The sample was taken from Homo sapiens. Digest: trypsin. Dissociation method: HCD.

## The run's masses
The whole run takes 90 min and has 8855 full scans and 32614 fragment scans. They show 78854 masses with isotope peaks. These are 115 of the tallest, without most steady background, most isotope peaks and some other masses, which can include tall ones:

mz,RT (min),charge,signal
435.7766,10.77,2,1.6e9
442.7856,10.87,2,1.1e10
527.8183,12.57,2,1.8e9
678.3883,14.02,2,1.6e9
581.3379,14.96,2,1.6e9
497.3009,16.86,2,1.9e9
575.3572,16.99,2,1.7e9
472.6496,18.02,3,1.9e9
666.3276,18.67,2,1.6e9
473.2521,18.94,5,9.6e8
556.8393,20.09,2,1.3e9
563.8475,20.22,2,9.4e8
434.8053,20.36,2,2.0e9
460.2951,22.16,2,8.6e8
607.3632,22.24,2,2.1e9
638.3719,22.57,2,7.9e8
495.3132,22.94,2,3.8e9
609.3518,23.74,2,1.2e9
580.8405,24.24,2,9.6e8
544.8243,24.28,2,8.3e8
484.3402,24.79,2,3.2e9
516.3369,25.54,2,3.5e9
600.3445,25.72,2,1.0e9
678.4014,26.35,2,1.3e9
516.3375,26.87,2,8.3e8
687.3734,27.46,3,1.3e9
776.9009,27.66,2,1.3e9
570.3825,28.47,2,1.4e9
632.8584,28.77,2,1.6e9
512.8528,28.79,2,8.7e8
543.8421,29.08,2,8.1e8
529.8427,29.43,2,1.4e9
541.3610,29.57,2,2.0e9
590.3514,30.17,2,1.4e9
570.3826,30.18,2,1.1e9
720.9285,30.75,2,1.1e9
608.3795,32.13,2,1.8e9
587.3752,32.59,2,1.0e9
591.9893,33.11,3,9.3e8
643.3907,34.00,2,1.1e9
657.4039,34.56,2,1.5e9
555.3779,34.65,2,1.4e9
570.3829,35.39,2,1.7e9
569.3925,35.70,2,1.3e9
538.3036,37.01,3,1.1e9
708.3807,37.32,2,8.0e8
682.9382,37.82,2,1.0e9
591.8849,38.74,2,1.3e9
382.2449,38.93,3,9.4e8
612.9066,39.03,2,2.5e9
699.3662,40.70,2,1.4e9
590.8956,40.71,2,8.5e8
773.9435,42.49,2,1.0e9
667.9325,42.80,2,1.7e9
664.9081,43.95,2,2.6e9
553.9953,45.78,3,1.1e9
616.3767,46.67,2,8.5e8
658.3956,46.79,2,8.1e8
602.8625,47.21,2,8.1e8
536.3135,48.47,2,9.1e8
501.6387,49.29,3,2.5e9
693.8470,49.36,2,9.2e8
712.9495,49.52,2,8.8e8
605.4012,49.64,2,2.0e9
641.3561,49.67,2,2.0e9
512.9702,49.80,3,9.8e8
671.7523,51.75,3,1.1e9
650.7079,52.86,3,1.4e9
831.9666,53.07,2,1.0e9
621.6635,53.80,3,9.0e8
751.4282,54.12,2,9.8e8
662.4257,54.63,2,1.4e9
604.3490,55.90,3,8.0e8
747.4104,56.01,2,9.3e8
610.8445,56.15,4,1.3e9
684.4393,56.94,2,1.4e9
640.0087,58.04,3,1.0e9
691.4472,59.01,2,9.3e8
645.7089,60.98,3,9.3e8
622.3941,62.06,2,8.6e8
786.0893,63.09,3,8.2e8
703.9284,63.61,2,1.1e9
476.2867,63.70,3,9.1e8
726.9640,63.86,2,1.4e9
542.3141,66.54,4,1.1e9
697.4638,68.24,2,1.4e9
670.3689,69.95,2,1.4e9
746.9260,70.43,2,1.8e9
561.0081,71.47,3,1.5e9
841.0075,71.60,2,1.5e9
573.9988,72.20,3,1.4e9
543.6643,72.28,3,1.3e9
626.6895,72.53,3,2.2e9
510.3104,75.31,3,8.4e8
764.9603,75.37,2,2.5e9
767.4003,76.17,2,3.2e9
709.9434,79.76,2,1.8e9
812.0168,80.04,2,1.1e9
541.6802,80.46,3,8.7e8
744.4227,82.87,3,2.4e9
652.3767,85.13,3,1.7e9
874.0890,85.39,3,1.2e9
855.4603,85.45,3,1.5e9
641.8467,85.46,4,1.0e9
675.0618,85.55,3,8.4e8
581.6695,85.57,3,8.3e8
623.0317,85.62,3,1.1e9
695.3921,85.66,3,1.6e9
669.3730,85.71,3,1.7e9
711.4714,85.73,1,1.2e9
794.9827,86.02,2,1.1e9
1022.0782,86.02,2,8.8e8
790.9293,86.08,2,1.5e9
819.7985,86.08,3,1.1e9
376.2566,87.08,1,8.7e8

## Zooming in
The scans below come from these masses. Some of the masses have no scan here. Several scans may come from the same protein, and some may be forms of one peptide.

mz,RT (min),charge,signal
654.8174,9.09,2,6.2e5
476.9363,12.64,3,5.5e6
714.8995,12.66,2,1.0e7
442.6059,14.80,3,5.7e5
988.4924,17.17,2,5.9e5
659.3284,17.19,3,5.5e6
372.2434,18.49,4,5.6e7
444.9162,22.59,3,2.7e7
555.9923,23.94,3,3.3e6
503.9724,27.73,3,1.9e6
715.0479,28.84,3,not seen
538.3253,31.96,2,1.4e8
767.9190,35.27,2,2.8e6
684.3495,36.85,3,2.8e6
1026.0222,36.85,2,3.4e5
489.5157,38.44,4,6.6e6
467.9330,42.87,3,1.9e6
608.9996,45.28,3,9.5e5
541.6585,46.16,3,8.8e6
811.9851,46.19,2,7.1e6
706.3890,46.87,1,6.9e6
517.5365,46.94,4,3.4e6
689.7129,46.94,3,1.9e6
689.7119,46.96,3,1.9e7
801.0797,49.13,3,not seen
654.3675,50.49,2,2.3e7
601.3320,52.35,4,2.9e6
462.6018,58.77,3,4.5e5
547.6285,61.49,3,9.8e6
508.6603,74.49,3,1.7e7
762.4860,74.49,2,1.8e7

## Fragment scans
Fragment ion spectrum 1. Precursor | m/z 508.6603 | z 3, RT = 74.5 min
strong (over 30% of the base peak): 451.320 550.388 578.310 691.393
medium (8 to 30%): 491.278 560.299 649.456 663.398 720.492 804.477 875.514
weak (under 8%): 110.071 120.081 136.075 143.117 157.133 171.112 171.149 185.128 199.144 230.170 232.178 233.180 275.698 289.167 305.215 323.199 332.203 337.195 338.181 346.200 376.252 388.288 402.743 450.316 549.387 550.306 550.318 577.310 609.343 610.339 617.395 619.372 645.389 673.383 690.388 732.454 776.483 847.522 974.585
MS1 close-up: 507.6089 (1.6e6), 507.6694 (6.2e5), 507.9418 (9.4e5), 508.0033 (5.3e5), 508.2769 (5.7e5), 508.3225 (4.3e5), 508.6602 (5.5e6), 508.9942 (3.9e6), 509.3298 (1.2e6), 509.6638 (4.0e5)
Peaks accounted for: int AV-CO 143.117; int LA-CO 157.133; int AV 171.112; int VV-CO 171.149; int LA 185.128; int VV 199.144; y2 2+ 275.698; intact tag 305.215; b1 376.252; y1 451.320; b2 491.278; a3 550.318; y2 550.388; b3-H2O 560.299; b3 578.310; y3 649.456; a4 663.398; b4-H2O 673.383; b4 691.393; y4 720.492; a5 776.483; b5 804.477; a6 847.522; b6 875.514; b7 974.585
Leading candidate: [TMTpro]-ADSLLAVVK[TMTpro]
Reliability: 99%
Protein: Scaffold attachment factor B1 (SAFB, Q15424) (or a close relative)

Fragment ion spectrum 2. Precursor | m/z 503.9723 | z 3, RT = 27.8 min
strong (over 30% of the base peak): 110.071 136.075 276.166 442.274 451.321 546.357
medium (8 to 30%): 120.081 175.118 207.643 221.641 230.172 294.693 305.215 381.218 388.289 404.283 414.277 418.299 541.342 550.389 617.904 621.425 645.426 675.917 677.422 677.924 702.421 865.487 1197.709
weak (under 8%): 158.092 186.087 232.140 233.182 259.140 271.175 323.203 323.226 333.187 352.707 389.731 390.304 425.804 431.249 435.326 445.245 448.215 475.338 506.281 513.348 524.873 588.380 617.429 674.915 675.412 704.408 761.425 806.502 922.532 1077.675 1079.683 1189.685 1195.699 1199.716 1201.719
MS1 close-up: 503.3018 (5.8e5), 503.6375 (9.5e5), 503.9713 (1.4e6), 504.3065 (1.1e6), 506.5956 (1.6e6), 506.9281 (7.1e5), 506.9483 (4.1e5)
Peaks accounted for: Imm-H 110.071; Imm-Y 136.075; y2 2+ 294.693; intact tag 305.215; y3 2+ 323.203; a1 390.304; b1 418.299; y1 451.321; b2 546.357; y2 588.380; a3 617.429; b3 645.426; y4 702.421; y5 865.487; b6 922.532
Leading candidate: [TMTpro]-LQVYGGHK[TMTpro]
Reliability: 99%
Protein: Zinc finger protein 106 (ZNF106, Q9H2Y7)

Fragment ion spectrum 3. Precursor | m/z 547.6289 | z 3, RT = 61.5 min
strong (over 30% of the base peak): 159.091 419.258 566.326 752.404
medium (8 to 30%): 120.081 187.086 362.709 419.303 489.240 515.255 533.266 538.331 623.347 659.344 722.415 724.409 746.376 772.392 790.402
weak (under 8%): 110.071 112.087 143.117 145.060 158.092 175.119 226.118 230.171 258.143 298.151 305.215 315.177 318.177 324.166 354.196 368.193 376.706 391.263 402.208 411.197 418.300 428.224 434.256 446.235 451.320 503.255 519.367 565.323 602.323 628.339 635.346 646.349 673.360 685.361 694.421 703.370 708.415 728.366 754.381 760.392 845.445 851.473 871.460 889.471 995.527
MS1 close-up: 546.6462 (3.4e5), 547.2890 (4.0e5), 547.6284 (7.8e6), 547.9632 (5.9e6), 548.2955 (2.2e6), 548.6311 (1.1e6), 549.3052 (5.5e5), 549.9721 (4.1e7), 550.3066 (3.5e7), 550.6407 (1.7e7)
Peaks accounted for: Imm-R-NH3 112.087; Imm-F 120.081; int SG 145.060; y1-NH3 158.092; Imm-W 159.091; y1 175.119; int SGL 258.143; intact tag 305.215; a1 391.263; b1 419.258; y4-H2O 428.224; y4 446.235; y5-H2O 515.255; y5 533.266; a2 538.331; b2 566.326; y6-H2O 628.339; y6 646.349; y7-H2O 685.361; y7 703.370; a3 724.409; b3 752.404; y8-H2O 772.392; y8 790.402; b4 851.473; y9-H2O 871.460; y9 889.471; b6 995.527
Leading candidate: [TMTpro]-NFWVSGLSSTT[Dehydrated]R
Reliability: 35%
Other contenders: [TMTpro]-NFWVSGLSST[Dehydrated]TR 35%; [TMTpro]-NFWVSGLSS[Dehydrated]TTR 20%
The doubt is over which residue is modified.
Protein: Scaffold attachment factor B1 (SAFB, Q15424)

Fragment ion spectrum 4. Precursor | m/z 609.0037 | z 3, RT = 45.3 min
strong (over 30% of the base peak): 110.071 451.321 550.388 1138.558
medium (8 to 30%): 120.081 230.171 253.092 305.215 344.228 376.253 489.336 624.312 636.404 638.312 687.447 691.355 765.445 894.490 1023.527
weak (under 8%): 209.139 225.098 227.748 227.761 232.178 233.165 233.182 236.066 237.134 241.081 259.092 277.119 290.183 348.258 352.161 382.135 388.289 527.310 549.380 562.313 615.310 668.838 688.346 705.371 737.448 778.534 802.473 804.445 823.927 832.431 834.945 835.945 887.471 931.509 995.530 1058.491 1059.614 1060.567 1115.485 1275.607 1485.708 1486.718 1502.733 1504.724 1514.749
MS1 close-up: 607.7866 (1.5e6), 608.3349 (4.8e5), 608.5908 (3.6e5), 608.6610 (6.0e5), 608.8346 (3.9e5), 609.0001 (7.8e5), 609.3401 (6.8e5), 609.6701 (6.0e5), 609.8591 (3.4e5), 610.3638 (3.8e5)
Peaks accounted for: Imm-H 110.071; Imm-F 120.081; int HV-CO 209.139; int DH-CO 225.098; int HV 237.134; int EE-H2O 241.081; int DH 253.092; int EE 259.092; int FE 277.119; intact tag 305.215; y3 2+ 344.228; a1 348.258; int DHV 352.161; b1 376.253; int EDH 382.135; y1 451.321; b2 489.336; y2 550.388; b3 636.404; b8 2+ 638.312; y8 2+ 668.838; y3 687.447; a4 737.448; b4 765.445; y4 802.473; b5 894.490; y5 931.509; a6 995.530; b6 1023.527; y6 1060.567; b7 1138.558; b8 1275.607
Leading candidate: [TMTpro]-ALFEEEDHVK[TMTpro]
Reliability: 99%
Protein: Coiled-coil domain-containing protein 3 (CCDC3, Q9BQI4)

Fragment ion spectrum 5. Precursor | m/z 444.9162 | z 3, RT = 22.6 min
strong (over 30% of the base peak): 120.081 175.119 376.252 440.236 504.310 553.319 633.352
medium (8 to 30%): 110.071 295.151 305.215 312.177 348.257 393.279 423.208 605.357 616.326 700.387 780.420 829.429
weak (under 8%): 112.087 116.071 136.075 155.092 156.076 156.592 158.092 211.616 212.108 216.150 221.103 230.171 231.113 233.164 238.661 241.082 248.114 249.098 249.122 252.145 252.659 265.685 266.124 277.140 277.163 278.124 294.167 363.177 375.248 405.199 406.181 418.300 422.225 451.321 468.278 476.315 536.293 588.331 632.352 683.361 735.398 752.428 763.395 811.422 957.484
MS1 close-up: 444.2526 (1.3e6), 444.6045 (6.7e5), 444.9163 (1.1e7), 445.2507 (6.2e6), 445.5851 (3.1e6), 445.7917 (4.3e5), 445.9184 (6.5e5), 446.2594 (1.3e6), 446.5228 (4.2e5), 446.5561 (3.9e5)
Peaks accounted for: Imm-H 110.071; Imm-R-NH3 112.087; Imm-F 120.081; y2 2+ 156.592; y1-NH3 158.092; y1 175.119; y3-NH3 2+ 212.108; int QH 266.124; y4 2+ 277.163; y2-H2O 294.167; y2-NH3 295.151; intact tag 305.215; y2 312.177; a1 348.257; b1 376.252; y3-H2O 422.225; y3-NH3 423.208; y3 440.236; a2 476.315; b2 504.310; y4-NH3 536.293; y4 553.319; a3 605.357; b3-NH3 616.326; b3 633.352; y5-NH3 683.361; y5 700.387; a4 752.428; b4-NH3 763.395; b4 780.420; y6-H2O 811.422; y6 829.429; y7 957.484
Leading candidate: [TMTpro]-AQEFLQHR
Reliability: 99%
Protein: Actin-related protein 8 (ACTR8, Q9H981)

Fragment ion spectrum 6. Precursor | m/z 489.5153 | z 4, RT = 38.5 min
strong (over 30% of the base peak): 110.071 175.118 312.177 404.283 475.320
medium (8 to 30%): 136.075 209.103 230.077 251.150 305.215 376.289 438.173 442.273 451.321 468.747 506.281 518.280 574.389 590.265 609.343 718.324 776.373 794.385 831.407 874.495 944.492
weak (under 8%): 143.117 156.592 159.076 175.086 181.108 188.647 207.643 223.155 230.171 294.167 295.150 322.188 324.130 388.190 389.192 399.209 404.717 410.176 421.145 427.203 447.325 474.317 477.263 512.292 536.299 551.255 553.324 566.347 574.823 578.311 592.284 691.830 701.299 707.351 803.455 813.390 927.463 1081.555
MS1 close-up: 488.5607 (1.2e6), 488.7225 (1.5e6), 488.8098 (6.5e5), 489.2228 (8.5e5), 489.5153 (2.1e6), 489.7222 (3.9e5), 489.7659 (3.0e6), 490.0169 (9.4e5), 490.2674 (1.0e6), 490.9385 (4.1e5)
Peaks accounted for: Imm-H 110.071; Imm-Y 136.075; y2 2+ 156.592; y1 175.118; int AH-CO 181.108; int AH 209.103; int HL-CO 223.155; int ND 230.077; int HL 251.150; y2-H2O 294.167; y2-NH3 295.150; intact tag 305.215; y2 312.177; int AHL 322.188; int DAH 324.130; a1 376.289; b1 404.283; y3-NH3 410.176; y3 427.203; int NDAH 438.173; a2 447.325; b2 475.320; b7 2+ 506.281; b3 574.389; y4 590.265; y5-NH3 701.299; y5 718.324; y13 2+ 776.373; b5 803.455; y6 831.407; b6 874.495; y7-NH3 927.463; y7 944.492; y8 1081.555
Leading candidate: [TMTpro]-VAVNDAHLLQYN[Deamidated]HR
Reliability: 99%
Protein: Galectin-3 (LGALS3, P17931)

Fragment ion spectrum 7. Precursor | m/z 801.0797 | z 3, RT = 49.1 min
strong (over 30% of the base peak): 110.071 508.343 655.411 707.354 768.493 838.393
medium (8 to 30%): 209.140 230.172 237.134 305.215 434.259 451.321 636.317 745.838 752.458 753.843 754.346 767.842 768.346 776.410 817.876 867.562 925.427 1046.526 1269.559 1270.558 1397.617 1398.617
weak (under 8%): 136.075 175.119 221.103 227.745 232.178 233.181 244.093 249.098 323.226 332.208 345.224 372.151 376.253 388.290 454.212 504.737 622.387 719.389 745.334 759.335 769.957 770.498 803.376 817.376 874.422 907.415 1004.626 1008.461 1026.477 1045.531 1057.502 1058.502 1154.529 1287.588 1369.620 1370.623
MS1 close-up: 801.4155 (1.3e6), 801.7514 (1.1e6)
Peaks accounted for: Imm-H 110.071; int HV-CO 209.140; int HV 237.134; int QD 244.093; intact tag 305.215; int QDQ 372.151; b1 434.259; y1 451.321; y2 508.343; b3 636.317; y3 655.411; b4 707.354; b11-NH3 2+ 759.335; b11 2+ 767.842; b11 2+ isotope 768.346; y4 768.493; b12 2+ 817.376; b5 838.393; y5 867.562; b6-H2O 907.415; b6 925.427; y6 1004.626; b7-H2O 1008.461; b7 1026.477; b8 1154.529; b9 1269.559; b9 isotope 1270.558; a10 1369.620; a10 isotope 1370.623; b10 1397.617; b10 isotope 1398.617
Leading candidate: [TMTpro]-ESDAMSTQDQHVLFGK[TMTpro]
Reliability: 99%
Protein: A-kinase anchor protein 9 (AKAP9, Q99996)

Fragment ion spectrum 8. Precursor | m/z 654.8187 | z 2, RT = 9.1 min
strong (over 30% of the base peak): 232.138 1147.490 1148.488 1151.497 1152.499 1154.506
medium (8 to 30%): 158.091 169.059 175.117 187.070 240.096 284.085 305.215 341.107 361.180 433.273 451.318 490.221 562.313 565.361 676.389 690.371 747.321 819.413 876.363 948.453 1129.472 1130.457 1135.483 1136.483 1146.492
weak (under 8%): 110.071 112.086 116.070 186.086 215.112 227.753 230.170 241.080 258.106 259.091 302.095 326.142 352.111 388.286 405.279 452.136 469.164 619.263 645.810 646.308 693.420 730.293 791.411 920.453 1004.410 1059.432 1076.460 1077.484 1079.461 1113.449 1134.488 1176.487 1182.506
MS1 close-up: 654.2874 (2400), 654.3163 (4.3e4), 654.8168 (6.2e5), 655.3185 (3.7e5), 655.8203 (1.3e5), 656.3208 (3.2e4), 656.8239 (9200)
Peaks accounted for: Imm-R-NH3 112.086; y1-NH3 158.091; y1 175.117; y2-NH3 215.112; y2 232.138; intact tag 305.215; y3 361.180; a1 405.279; b1 433.273; y4 490.221; b2 562.313; y5 619.263; precursor-H2O 2+ 645.810; precursor-NH3 2+ 646.308; b3 690.371; y6-NH3 730.293; y6 747.321; a4 791.411; b4 819.413; y7 876.363; a5 920.453; b5 948.453; b6 1077.484
Leading candidate: [TMTpro]-QEQEEEGR
Reliability: 99%
Protein: Cytosolic acyl coenzyme A thioester hydrolase (ACOT7, O00154)

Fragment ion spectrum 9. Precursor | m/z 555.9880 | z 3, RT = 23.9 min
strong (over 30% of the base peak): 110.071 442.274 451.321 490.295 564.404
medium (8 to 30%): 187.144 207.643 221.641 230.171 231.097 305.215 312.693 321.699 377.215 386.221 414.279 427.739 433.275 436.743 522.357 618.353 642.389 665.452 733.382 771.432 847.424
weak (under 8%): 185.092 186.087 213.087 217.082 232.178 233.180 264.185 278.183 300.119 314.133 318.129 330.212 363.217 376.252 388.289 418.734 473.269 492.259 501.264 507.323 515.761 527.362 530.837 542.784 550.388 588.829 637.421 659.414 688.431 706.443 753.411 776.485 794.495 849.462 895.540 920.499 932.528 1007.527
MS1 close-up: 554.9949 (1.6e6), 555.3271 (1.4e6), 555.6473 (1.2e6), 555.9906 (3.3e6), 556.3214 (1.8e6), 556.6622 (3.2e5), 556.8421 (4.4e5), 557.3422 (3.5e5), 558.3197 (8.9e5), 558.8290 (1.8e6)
Peaks accounted for: Imm-H 110.071; int ET-H2O 213.087; int SE 217.082; b1 2+ 221.641; int ET 231.097; b2 2+ 278.183; int SET-H2O 300.119; intact tag 305.215; b3-H2O 2+ 312.693; int SET 318.129; b3 2+ 321.699; b4-H2O 2+ 377.215; b4 2+ 386.221; a1 414.279; b5-H2O 2+ 427.739; b5 2+ 436.743; b1 442.274; y1 451.321; b6-H2O 2+ 492.259; b6 2+ 501.264; a2 527.362; b7-H2O 2+ 542.784; y2 564.404; b3 642.389; y3 665.452; b4 771.432; y4-H2O 776.485; y4 794.495; y5 895.540
Leading candidate: [TMTpro]-HISETETLK[TMTpro]
Reliability: 90%
Protein: A-kinase anchor protein 9 (AKAP9, Q99996)

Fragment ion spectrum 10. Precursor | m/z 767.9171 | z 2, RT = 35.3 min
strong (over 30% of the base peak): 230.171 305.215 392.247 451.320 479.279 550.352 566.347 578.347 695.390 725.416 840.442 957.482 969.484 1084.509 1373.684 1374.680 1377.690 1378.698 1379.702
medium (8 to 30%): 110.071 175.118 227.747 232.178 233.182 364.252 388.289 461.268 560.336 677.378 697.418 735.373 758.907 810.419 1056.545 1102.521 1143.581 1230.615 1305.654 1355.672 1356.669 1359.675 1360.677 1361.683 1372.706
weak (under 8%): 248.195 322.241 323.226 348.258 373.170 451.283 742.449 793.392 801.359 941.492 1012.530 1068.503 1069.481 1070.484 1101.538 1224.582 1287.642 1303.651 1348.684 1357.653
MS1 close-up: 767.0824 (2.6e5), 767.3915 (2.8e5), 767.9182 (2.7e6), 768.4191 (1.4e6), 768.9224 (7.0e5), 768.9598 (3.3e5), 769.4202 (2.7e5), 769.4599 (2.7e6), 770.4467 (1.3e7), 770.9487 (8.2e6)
Peaks accounted for: intact tag 305.215; a1 364.252; b1 392.247; a2 451.283; y1 451.320; b2-H2O 461.268; b2 479.279; a3 550.352; b3-H2O 560.336; y2 566.347; b3 578.347; y3-H2O 677.378; y3 695.390; a4 697.418; b4 725.416; precursor-H2O 2+ 758.907; y4-NH3 793.392; y4 810.419; b5 840.442; a6 941.492; y5 957.482; b6 969.484; y6 1056.545; b7 1084.509; y7 1143.581
Leading candidate: [TMTpro]-SSVFDEDK[TMTpro]
Reliability: 99%
Protein: A-kinase anchor protein 9 (AKAP9, Q99996)

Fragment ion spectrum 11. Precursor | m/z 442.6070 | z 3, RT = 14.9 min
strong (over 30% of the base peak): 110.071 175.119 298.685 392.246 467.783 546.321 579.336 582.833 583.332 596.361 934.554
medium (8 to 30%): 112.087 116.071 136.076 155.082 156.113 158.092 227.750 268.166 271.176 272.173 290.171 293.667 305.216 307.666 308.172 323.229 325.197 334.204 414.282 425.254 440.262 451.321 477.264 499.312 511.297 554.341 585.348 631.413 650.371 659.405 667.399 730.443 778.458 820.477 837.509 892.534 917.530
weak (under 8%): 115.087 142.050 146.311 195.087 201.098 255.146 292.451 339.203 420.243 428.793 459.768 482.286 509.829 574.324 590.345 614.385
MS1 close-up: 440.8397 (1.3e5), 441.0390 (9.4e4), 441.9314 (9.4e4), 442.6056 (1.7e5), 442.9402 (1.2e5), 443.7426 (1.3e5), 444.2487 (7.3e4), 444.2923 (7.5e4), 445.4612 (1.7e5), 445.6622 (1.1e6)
Peaks accounted for: Imm-R-NH3 112.087; int PG 155.082; y1-NH3 158.092; y1 175.119; y2-NH3 255.146; int PGL 268.166; y2 272.173; y5-NH3 2+ 290.171; y5 2+ 298.685; intact tag 305.216; int PAR 325.197; y6 2+ 334.204; int PGLA 339.203; b1 392.246; y9 2+ 467.783; y4-NH3 482.286; y4 499.312; b3 546.321; y5-NH3 579.336; y5 596.361; a4 631.413; y6-NH3 650.371; b4 659.405; y6 667.399; b5 730.443; y8-NH3 820.477; y8 837.509; y9-NH3 917.530; y9 934.554
Leading candidate: [TMTpro]-SPGLAPARPR
Reliability: 90%
Protein: Epidermal growth factor-like protein 7 (EGFL7, Q9UHF1)

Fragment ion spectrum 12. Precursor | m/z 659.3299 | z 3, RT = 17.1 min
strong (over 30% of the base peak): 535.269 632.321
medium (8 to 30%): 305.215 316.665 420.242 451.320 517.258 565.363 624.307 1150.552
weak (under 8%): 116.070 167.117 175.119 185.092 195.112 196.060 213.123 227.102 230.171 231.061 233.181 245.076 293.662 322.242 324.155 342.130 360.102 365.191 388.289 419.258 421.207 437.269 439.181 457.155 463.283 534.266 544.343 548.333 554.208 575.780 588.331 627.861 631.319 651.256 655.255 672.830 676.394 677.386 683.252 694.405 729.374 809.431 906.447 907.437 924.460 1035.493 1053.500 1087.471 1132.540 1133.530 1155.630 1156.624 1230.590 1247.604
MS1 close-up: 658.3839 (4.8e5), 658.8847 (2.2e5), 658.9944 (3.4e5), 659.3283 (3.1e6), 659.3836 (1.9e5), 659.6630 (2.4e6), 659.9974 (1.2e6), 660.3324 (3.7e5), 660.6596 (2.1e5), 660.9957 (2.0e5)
Peaks accounted for: int PP-CO 167.117; int PP 195.112; int PE 227.102; int DD 231.061; int ED 245.076; intact tag 305.215; int PPE 324.155; int PED 342.130; int EDD 360.102; b1 420.242; int PPPE 421.207; int PPED 439.181; y1 451.320; int PEDD 457.155; b2-H2O 517.258; b2 535.269; y2-NH3 548.333; int PPEDD 554.208; y2 565.363; y7 2+ 575.780; y8 2+ 624.307; b3 632.321; y9 2+ 672.830; y3-H2O 676.394; int PPEDDE 683.252; y3 694.405; b4 729.374; y4 809.431; y5-H2O 906.447; y5-NH3 907.437; y5 924.460; y6-H2O 1035.493; y6 1053.500; y7-H2O 1132.540; y7-NH3 1133.530; y7 1150.552; y8-NH3 1230.590; y8 1247.604
Leading candidate: [TMTpro]-DDPPPPEDDENK[TMTpro]
Reliability: 99%
Protein: S-phase kinase-associated protein 1 (SKP1, P63208)

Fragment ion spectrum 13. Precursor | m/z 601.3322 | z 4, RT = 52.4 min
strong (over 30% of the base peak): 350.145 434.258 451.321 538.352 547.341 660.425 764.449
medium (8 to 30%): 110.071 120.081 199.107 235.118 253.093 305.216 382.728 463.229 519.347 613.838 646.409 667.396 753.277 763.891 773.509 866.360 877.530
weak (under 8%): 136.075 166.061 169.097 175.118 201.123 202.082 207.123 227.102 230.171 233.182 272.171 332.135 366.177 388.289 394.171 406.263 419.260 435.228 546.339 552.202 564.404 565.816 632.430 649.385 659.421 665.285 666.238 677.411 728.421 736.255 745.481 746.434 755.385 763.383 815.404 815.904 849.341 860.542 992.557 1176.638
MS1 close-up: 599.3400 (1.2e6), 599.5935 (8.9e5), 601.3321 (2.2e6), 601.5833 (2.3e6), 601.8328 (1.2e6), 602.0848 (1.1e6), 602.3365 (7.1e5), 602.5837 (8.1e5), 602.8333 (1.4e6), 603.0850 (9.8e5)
Peaks accounted for: Imm-H 110.071; int PE-CO 199.107; int LS 201.123; int SN 202.082; int PH-CO 207.123; int PE 227.102; int PH 235.118; int HD 253.093; intact tag 305.216; int DPH 350.145; int HDI 366.177; y4 2+ 382.728; a1 406.263; b1 434.258; y1 451.321; int PHDI 463.229; a2 519.347; y2 538.352; b2 547.341; y8 2+ 613.838; a3 632.430; y3-H2O 649.385; b3 660.425; y3 667.396; y4-H2O 746.434; y4 764.449; b4 773.509; y12 2+ 815.404; y12 2+ isotope 815.904; b5 860.542; y5 877.530; y6 992.557; b8 1176.638
Leading candidate: [TMTpro]-EILLSNSDPHDIPESK[TMTpro]
Reliability: 99%
Protein: A-kinase anchor protein 9 (AKAP9, Q99996)

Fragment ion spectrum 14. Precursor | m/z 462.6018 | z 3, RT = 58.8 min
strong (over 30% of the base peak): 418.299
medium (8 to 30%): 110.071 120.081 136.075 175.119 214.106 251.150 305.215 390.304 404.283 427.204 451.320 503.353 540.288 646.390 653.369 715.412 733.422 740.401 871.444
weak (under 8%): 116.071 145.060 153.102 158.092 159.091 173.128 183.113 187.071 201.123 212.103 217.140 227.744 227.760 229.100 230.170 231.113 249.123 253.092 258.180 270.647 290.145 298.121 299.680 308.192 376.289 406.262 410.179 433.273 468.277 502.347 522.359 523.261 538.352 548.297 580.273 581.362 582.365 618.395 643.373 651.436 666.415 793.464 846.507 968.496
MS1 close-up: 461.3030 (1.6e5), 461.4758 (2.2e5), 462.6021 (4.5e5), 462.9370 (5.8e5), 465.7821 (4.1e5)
Peaks accounted for: Imm-H 110.071; y1-NH3 158.092; int SL-CO 173.128; y1 175.119; int SL-H2O 183.113; int SL 201.123; y3 2+ 214.106; int PM 229.100; int LH 251.150; int HD 253.092; y4 2+ 270.647; y2 290.145; intact tag 305.215; a1 390.304; y3-NH3 410.179; b1 418.299; y3 427.204; y4-NH3 523.261; y4 540.288; a3 618.395; b3 646.390; y5 653.369; b4-H2O 715.412; b4 733.422; y6 740.401; b5 846.507; y7 871.444; y8 968.496
Leading candidate: [TMTpro]-LPMSLLHDR
Reliability: 99%
Protein: Nucleolar GTP-binding protein 2 (GNL2, Q13823)

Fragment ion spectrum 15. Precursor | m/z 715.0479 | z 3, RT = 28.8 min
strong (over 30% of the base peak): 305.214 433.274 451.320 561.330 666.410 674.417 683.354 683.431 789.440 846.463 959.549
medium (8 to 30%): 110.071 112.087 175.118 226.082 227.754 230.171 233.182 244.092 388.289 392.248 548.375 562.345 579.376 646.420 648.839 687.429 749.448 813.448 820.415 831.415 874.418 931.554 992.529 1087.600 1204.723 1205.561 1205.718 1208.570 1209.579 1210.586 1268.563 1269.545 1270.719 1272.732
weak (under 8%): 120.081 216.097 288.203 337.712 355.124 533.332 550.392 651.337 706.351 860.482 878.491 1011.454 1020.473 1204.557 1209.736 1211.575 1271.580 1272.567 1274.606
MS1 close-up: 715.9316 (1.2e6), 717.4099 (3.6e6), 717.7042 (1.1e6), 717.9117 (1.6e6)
Peaks accounted for: int SQ 216.097; int NE-H2O 226.082; int NE 244.092; intact tag 305.214; b1 433.274; y1 451.320; a2 533.332; b2 561.330; y2-NH3 562.345; y2 579.376; a3 646.420; y3 666.410; b3 674.417; y4-CH4SO 749.448; b4 789.440; y4 813.448; b5 846.463; y5-CH4SO 878.491; a6 931.554; b6 959.549; y6-CH4SO 992.529; b7 1087.600
Leading candidate: [TMTpro]-QQIDGLQNEM[Oxidation]SQK[TMTpro]
Reliability: 99%
Protein: A-kinase anchor protein 9 (AKAP9, Q99996)

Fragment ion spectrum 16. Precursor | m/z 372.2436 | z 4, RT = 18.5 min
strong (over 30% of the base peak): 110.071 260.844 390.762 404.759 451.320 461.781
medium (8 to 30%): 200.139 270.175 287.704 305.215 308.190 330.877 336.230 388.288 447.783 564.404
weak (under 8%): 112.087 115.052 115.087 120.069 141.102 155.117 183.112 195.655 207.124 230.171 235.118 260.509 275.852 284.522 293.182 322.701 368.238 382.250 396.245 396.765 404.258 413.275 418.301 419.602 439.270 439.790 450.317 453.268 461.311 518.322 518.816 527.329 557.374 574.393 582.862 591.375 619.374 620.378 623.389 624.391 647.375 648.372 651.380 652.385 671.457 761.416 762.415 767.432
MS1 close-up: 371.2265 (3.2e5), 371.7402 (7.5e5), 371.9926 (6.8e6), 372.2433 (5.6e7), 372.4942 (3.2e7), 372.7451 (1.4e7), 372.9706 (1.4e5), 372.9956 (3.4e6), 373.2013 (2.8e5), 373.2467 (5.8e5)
Peaks accounted for: Imm-H 110.071; Imm-R-NH3 112.087; int PH-CO 207.124; int PH 235.118; b4 3+ 270.175; b2 2+ 287.704; intact tag 305.215; b5 3+ 308.190; b3 2+ 336.230; b4-NH3 2+ 396.245; b4 2+ 404.759; b1 418.301; y1 451.320; b5-NH3 2+ 453.268; b5 2+ 461.781; b6 2+ 518.322; b2-NH3 557.374; y2 564.404; b3 671.457
Leading candidate: [TMTpro]-IRPHNLK[TMTpro]
Reliability: 99%
Protein: Nucleolar GTP-binding protein 2 (GNL2, Q13823)

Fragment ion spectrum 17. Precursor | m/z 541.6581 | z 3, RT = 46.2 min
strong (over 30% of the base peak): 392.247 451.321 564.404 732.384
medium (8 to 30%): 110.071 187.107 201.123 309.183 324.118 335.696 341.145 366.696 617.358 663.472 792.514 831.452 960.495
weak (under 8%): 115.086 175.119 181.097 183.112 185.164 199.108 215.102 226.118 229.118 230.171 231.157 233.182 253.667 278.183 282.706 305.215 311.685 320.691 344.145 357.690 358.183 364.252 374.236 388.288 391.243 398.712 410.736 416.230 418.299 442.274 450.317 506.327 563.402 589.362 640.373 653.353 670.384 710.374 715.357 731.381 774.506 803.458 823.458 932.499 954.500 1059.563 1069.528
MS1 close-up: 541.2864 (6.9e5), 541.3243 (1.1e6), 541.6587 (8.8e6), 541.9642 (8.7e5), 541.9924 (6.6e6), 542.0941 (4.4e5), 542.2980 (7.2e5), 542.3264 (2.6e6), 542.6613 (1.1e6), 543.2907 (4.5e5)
Peaks accounted for: int DV-CO 187.107; int VE-CO 201.123; int DV 215.102; int PQ 226.118; int VE 229.118; y2 2+ 282.706; intact tag 305.215; int PQD 341.145; int DVE 344.145; a1 364.252; b1 392.247; y1 451.321; y2 564.404; a3 589.362; b3 617.358; y3 663.472; b4-NH3 715.357; b4 732.384; y4-H2O 774.506; y4 792.514; a5 803.458; b5 831.452; a6 932.499; b6 960.495; b7 1059.563
Leading candidate: [TMTpro]-SPQDVEVLK[TMTpro]
Reliability: 99%
Protein: A-kinase anchor protein 9 (AKAP9, Q99996)

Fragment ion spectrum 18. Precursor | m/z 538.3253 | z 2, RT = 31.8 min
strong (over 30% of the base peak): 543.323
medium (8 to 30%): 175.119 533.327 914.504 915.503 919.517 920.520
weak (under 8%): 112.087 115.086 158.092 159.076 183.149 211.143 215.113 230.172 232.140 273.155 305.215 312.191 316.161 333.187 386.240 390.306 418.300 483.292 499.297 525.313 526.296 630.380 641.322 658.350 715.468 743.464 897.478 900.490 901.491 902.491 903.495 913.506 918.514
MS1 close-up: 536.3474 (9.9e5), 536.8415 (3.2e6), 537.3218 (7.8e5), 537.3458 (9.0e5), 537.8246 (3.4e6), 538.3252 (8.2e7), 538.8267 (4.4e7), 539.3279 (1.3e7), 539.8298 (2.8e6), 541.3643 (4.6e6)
Peaks accounted for: Imm-R-NH3 112.087; y1-NH3 158.092; int TG 159.076; y1 175.119; int PI-CO 183.149; int PI 211.143; y2-NH3 215.113; y2 232.140; intact tag 305.215; int PIT 312.191; y3-NH3 316.161; y3 333.187; a1 390.306; b1 418.300; y5-H2O 525.313; y5-NH3 526.296; b2 533.327; y5 543.323; b3 630.380; y6-NH3 641.322; y6 658.350; a4 715.468; b4 743.464
Leading candidate: [TMTpro]-LDPITGR
Reliability: 99%
Protein: Heterogeneous nuclear ribonucleoprotein D0 (HNRNPD, Q14103)

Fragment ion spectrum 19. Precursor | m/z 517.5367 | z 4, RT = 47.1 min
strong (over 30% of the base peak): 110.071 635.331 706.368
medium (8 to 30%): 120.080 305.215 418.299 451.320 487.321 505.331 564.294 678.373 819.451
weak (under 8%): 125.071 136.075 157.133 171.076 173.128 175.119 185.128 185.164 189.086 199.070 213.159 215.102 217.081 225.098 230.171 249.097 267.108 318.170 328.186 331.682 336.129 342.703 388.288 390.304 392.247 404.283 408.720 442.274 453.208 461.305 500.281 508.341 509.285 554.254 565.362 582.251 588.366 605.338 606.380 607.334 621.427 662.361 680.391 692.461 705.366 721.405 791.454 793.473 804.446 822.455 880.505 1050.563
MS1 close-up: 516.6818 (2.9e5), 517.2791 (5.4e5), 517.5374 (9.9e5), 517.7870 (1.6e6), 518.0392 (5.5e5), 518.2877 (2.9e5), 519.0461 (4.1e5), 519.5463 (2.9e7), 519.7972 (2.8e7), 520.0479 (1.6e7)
Peaks accounted for: Imm-H 110.071; intact tag 305.215; a1 390.304; b1 418.299; y1 451.320; int VEHS 453.208; b2-H2O 487.321; y6-H2O 2+ 500.281; b2 505.331; y6 2+ 509.285; y2 565.362; b3-H2O 588.366; b3 606.380; y3 680.391; b4 721.405; y4 793.473; b5-H2O 804.446; b5 822.455; y5 880.505; b7 1050.563
Leading candidate: [TMTpro]-LSTDTVEHSLDNK[TMTpro]
Reliability: 99%
Protein: Caspase-2 (CASP2, P42575)

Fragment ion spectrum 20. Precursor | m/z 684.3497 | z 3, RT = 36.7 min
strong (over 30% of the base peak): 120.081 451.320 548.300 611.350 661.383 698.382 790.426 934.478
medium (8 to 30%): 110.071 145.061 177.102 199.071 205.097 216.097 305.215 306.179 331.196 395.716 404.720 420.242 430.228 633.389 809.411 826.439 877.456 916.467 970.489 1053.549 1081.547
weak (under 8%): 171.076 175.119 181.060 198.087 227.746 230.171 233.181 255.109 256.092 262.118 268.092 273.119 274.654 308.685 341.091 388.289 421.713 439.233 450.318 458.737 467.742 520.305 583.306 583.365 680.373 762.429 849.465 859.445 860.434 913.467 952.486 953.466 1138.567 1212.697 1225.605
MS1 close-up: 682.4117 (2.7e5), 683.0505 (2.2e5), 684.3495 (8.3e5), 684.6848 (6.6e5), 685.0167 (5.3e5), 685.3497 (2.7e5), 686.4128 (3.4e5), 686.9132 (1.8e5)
Peaks accounted for: Imm-F 120.081; int SG 145.061; int GF-CO 177.102; int SQ-H2O 198.087; int GF 205.097; int SQ 216.097; int GSQ-H2O 255.109; int GFG 262.118; int GSQ 273.119; intact tag 305.215; y2 2+ 306.179; y4-H2O 2+ 404.720; b1 420.242; y1 451.320; a2 520.305; b2 548.300; y2 611.350; a3 633.389; b3 661.383; y3-H2O 680.373; y3 698.382; a4 762.429; b4 790.426; y4-NH3 809.411; y4 826.439; a5 849.465; b5-H2O 859.445; b5-NH3 860.434; b5 877.456; y5 913.467; b6-H2O 916.467; b6 934.478; y6-H2O 952.486; y6-NH3 953.466; y6 970.489; a7 1053.549; b7 1081.547; b8 1138.567; b9 1225.605
Leading candidate: [TMTpro]-DQLESGFGSQSC[Carbamidomethyl]K[TMTpro]
Reliability: 99%
Protein: Isoform 3 of Tyrosine-protein kinase Fer (FER, P16591-3)

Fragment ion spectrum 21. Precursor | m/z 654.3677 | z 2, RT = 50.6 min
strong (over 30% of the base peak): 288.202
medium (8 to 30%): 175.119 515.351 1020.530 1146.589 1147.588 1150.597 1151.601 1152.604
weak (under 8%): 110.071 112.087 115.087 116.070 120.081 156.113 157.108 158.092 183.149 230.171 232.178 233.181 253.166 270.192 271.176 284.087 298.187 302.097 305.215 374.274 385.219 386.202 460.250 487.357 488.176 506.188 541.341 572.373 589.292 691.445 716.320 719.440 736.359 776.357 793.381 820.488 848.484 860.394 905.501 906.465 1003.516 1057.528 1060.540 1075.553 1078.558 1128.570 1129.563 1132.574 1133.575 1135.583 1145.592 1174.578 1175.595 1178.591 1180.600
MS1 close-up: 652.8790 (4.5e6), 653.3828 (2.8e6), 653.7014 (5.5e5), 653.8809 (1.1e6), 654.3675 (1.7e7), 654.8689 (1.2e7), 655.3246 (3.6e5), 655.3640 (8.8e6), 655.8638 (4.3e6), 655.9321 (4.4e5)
Peaks accounted for: Imm-R-NH3 112.087; Imm-F 120.081; y1-H2O 157.108; y1-NH3 158.092; y1 175.119; y2-H2O 270.192; y2-NH3 271.176; int EGD-H2O 284.087; y2 288.202; int EGD 302.097; intact tag 305.215; a1 374.274; y3-H2O 385.219; y3-NH3 386.202; y4 460.250; a2 487.357; b2 515.351; b3 572.373; y5 589.292; a4 691.445; b4 719.440; y6 736.359; y7-NH3 776.357; y7 793.381; a5 820.488; b5 848.484; b6 905.501; y8 906.465; b7 1020.530
Leading candidate: [TMTpro]-PIGFEGDLR
Reliability: 99%
Protein: Actin-related protein 8 (ACTR8, Q9H981)

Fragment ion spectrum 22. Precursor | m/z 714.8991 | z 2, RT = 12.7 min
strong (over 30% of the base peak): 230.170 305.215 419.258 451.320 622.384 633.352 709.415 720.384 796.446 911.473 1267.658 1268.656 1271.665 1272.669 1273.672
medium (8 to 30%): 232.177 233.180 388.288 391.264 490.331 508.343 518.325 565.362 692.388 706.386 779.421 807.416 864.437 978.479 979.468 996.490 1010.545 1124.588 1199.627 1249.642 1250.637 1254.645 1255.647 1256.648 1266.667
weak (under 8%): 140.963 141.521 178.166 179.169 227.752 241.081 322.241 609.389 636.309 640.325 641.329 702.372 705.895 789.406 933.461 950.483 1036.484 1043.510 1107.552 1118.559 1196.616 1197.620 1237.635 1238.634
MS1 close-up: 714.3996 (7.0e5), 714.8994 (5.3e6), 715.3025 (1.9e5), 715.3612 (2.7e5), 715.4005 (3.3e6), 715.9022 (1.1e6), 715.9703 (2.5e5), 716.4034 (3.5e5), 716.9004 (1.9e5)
Peaks accounted for: intact tag 305.215; a1 391.264; b1 419.258; y1 451.320; a2 490.331; b2 518.325; y2 565.362; y3 622.384; b3 633.352; y4-NH3 692.388; b4-H2O 702.372; precursor-H2O 2+ 705.895; precursor-NH3 2+ 706.386; y4 709.415; b4 720.384; y5-NH3 779.421; b5-H2O 789.406; y5 796.446; b5 807.416; b6 864.437; y6 911.473; a7 950.483; b7 978.479; y7 1010.545
Leading candidate: [TMTpro]-NVDSSGNK[TMTpro]
Reliability: 99%
Protein: Scaffold attachment factor B1 (SAFB, Q15424)

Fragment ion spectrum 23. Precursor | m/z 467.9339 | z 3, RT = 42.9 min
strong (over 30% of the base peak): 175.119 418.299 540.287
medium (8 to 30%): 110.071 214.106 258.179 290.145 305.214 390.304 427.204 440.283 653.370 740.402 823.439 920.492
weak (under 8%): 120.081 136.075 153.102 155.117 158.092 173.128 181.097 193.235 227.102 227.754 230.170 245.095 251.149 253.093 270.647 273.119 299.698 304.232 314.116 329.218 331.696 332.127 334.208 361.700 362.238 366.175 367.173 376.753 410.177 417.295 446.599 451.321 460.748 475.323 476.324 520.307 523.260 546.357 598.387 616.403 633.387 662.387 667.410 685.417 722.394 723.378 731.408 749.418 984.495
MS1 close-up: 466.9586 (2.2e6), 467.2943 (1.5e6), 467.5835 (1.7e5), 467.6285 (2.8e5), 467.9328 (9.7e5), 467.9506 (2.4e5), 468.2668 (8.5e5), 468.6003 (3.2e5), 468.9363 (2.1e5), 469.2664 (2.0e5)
Compared with scan 14, this peptide measures about 16.00 Da heavier. The peaks in common include that scan's y1, y2, y3, y3 2+, y4, y4 2+, y5 and y6. Shifted by that mass: that scan's b3 to 662.387, b4 to 749.418, y8 to 984.495.
Peaks accounted for: Imm-H 110.071; y1-NH3 158.092; y1 175.119; y3 2+ 214.106; int PM[Oxidation] 245.095; int LH 251.149; int HD 253.093; y4 2+ 270.647; y2-NH3 273.119; y2 290.145; intact tag 305.214; int PM[Oxidation]S-H2O 314.116; int PM[Oxidation]S 332.127; y6-H2O 2+ 361.700; int LHD 366.175; a1 390.304; y3-NH3 410.177; b1 418.299; y3 427.204; precursor-CH4SO 3+ 446.599; y4-NH3 523.260; y4 540.287; b3-CH4SO 598.387; y5 653.370; b3 662.387; b4-CH4SO 685.417; y6-H2O 722.394; y6-NH3 723.378; b4-H2O 731.408; y6 740.402; b4 749.418; y7-CH4SO 823.439; y8-CH4SO 920.492; y8 984.495
Leading candidate: [TMTpro]-LPM[Oxidation]SLLHDR
Reliability: 99%
Protein: Nucleolar GTP-binding protein 2 (GNL2, Q13823)

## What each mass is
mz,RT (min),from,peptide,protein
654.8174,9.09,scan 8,[TMTpro]-QEQEEEGR,ACOT7
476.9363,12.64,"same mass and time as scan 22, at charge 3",[TMTpro]-NVDSSGNK[TMTpro],SAFB
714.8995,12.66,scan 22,[TMTpro]-NVDSSGNK[TMTpro],SAFB
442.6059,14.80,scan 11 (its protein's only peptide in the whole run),[TMTpro]-SPGLAPARPR,EGFL7 (rests on one peptide)
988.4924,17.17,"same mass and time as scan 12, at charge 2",[TMTpro]-DDPPPPEDDENK[TMTpro],SKP1
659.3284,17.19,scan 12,[TMTpro]-DDPPPPEDDENK[TMTpro],SKP1
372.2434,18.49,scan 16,[TMTpro]-IRPHNLK[TMTpro],GNL2
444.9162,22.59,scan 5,[TMTpro]-AQEFLQHR,ACTR8
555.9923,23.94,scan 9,[TMTpro]-HISETETLK[TMTpro],AKAP9
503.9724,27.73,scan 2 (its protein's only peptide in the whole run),[TMTpro]-LQVYGGHK[TMTpro],ZNF106 (rests on one peptide)
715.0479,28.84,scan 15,[TMTpro]-QQIDGLQNEM[Oxidation]SQK[TMTpro],AKAP9
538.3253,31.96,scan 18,[TMTpro]-LDPITGR,HNRNPD
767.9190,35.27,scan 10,[TMTpro]-SSVFDEDK[TMTpro],AKAP9
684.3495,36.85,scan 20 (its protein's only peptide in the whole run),[TMTpro]-DQLESGFGSQSC[Carbamidomethyl]K[TMTpro],FER (rests on one peptide)
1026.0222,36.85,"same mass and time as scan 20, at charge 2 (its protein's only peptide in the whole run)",[TMTpro]-DQLESGFGSQSC[Carbamidomethyl]K[TMTpro],FER (rests on one peptide)
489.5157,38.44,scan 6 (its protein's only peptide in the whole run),[TMTpro]-VAVNDAHLLQYN[Deamidated]HR,LGALS3 (rests on one peptide)
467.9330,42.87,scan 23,[TMTpro]-LPM[Oxidation]SLLHDR,GNL2
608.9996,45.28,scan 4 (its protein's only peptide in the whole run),[TMTpro]-ALFEEEDHVK[TMTpro],CCDC3 (rests on one peptide)
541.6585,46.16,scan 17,[TMTpro]-SPQDVEVLK[TMTpro],AKAP9
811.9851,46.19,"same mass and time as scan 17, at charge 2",[TMTpro]-SPQDVEVLK[TMTpro],AKAP9
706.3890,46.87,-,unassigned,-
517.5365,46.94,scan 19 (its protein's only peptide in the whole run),[TMTpro]-LSTDTVEHSLDNK[TMTpro],CASP2 (rests on one peptide)
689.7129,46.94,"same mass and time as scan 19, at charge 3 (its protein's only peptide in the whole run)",[TMTpro]-LSTDTVEHSLDNK[TMTpro],CASP2 (rests on one peptide)
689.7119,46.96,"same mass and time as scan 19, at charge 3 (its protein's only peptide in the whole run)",[TMTpro]-LSTDTVEHSLDNK[TMTpro],CASP2 (rests on one peptide)
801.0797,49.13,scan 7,[TMTpro]-ESDAMSTQDQHVLFGK[TMTpro],AKAP9
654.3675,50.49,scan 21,[TMTpro]-PIGFEGDLR,ACTR8
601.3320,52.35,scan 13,[TMTpro]-EILLSNSDPHDIPESK[TMTpro],AKAP9
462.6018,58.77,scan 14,[TMTpro]-LPMSLLHDR,GNL2
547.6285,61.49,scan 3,[TMTpro]-NFWVSGLSSTT[Dehydrated]R (site uncertain),SAFB
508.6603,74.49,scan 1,[TMTpro]-ADSLLAVVK[TMTpro],SAFB (or a close relative)
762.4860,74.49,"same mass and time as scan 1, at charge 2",[TMTpro]-ADSLLAVVK[TMTpro],SAFB (or a close relative)

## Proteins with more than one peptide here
- Scans 1, 3 and 22: 3 peptides of Scaffold attachment factor B1 (SAFB, Q15424). These scans cover residues 47-54, 286-294 and 407-418 of its 915 residues. 1 of the peptides could also come from a close relative.
- Scans 5 and 21: 2 peptides of Actin-related protein 8 (ACTR8, Q9H981). These scans cover residues 448-456 and 547-554 of its 624 residues.
- Scans 7, 9, 10, 13, 15 and 17: 6 peptides of A-kinase anchor protein 9 (AKAP9, Q99996). These scans cover residues 665-677, 914-921, 1527-1542, 2267-2282, 2665-2673 and 2846-2854 of its 3907 residues.
- Scans 14, 16 and 23: 2 peptides of Nucleolar GTP-binding protein 2 (GNL2, Q13823). These scans cover residues 116-131 of its 731 residues.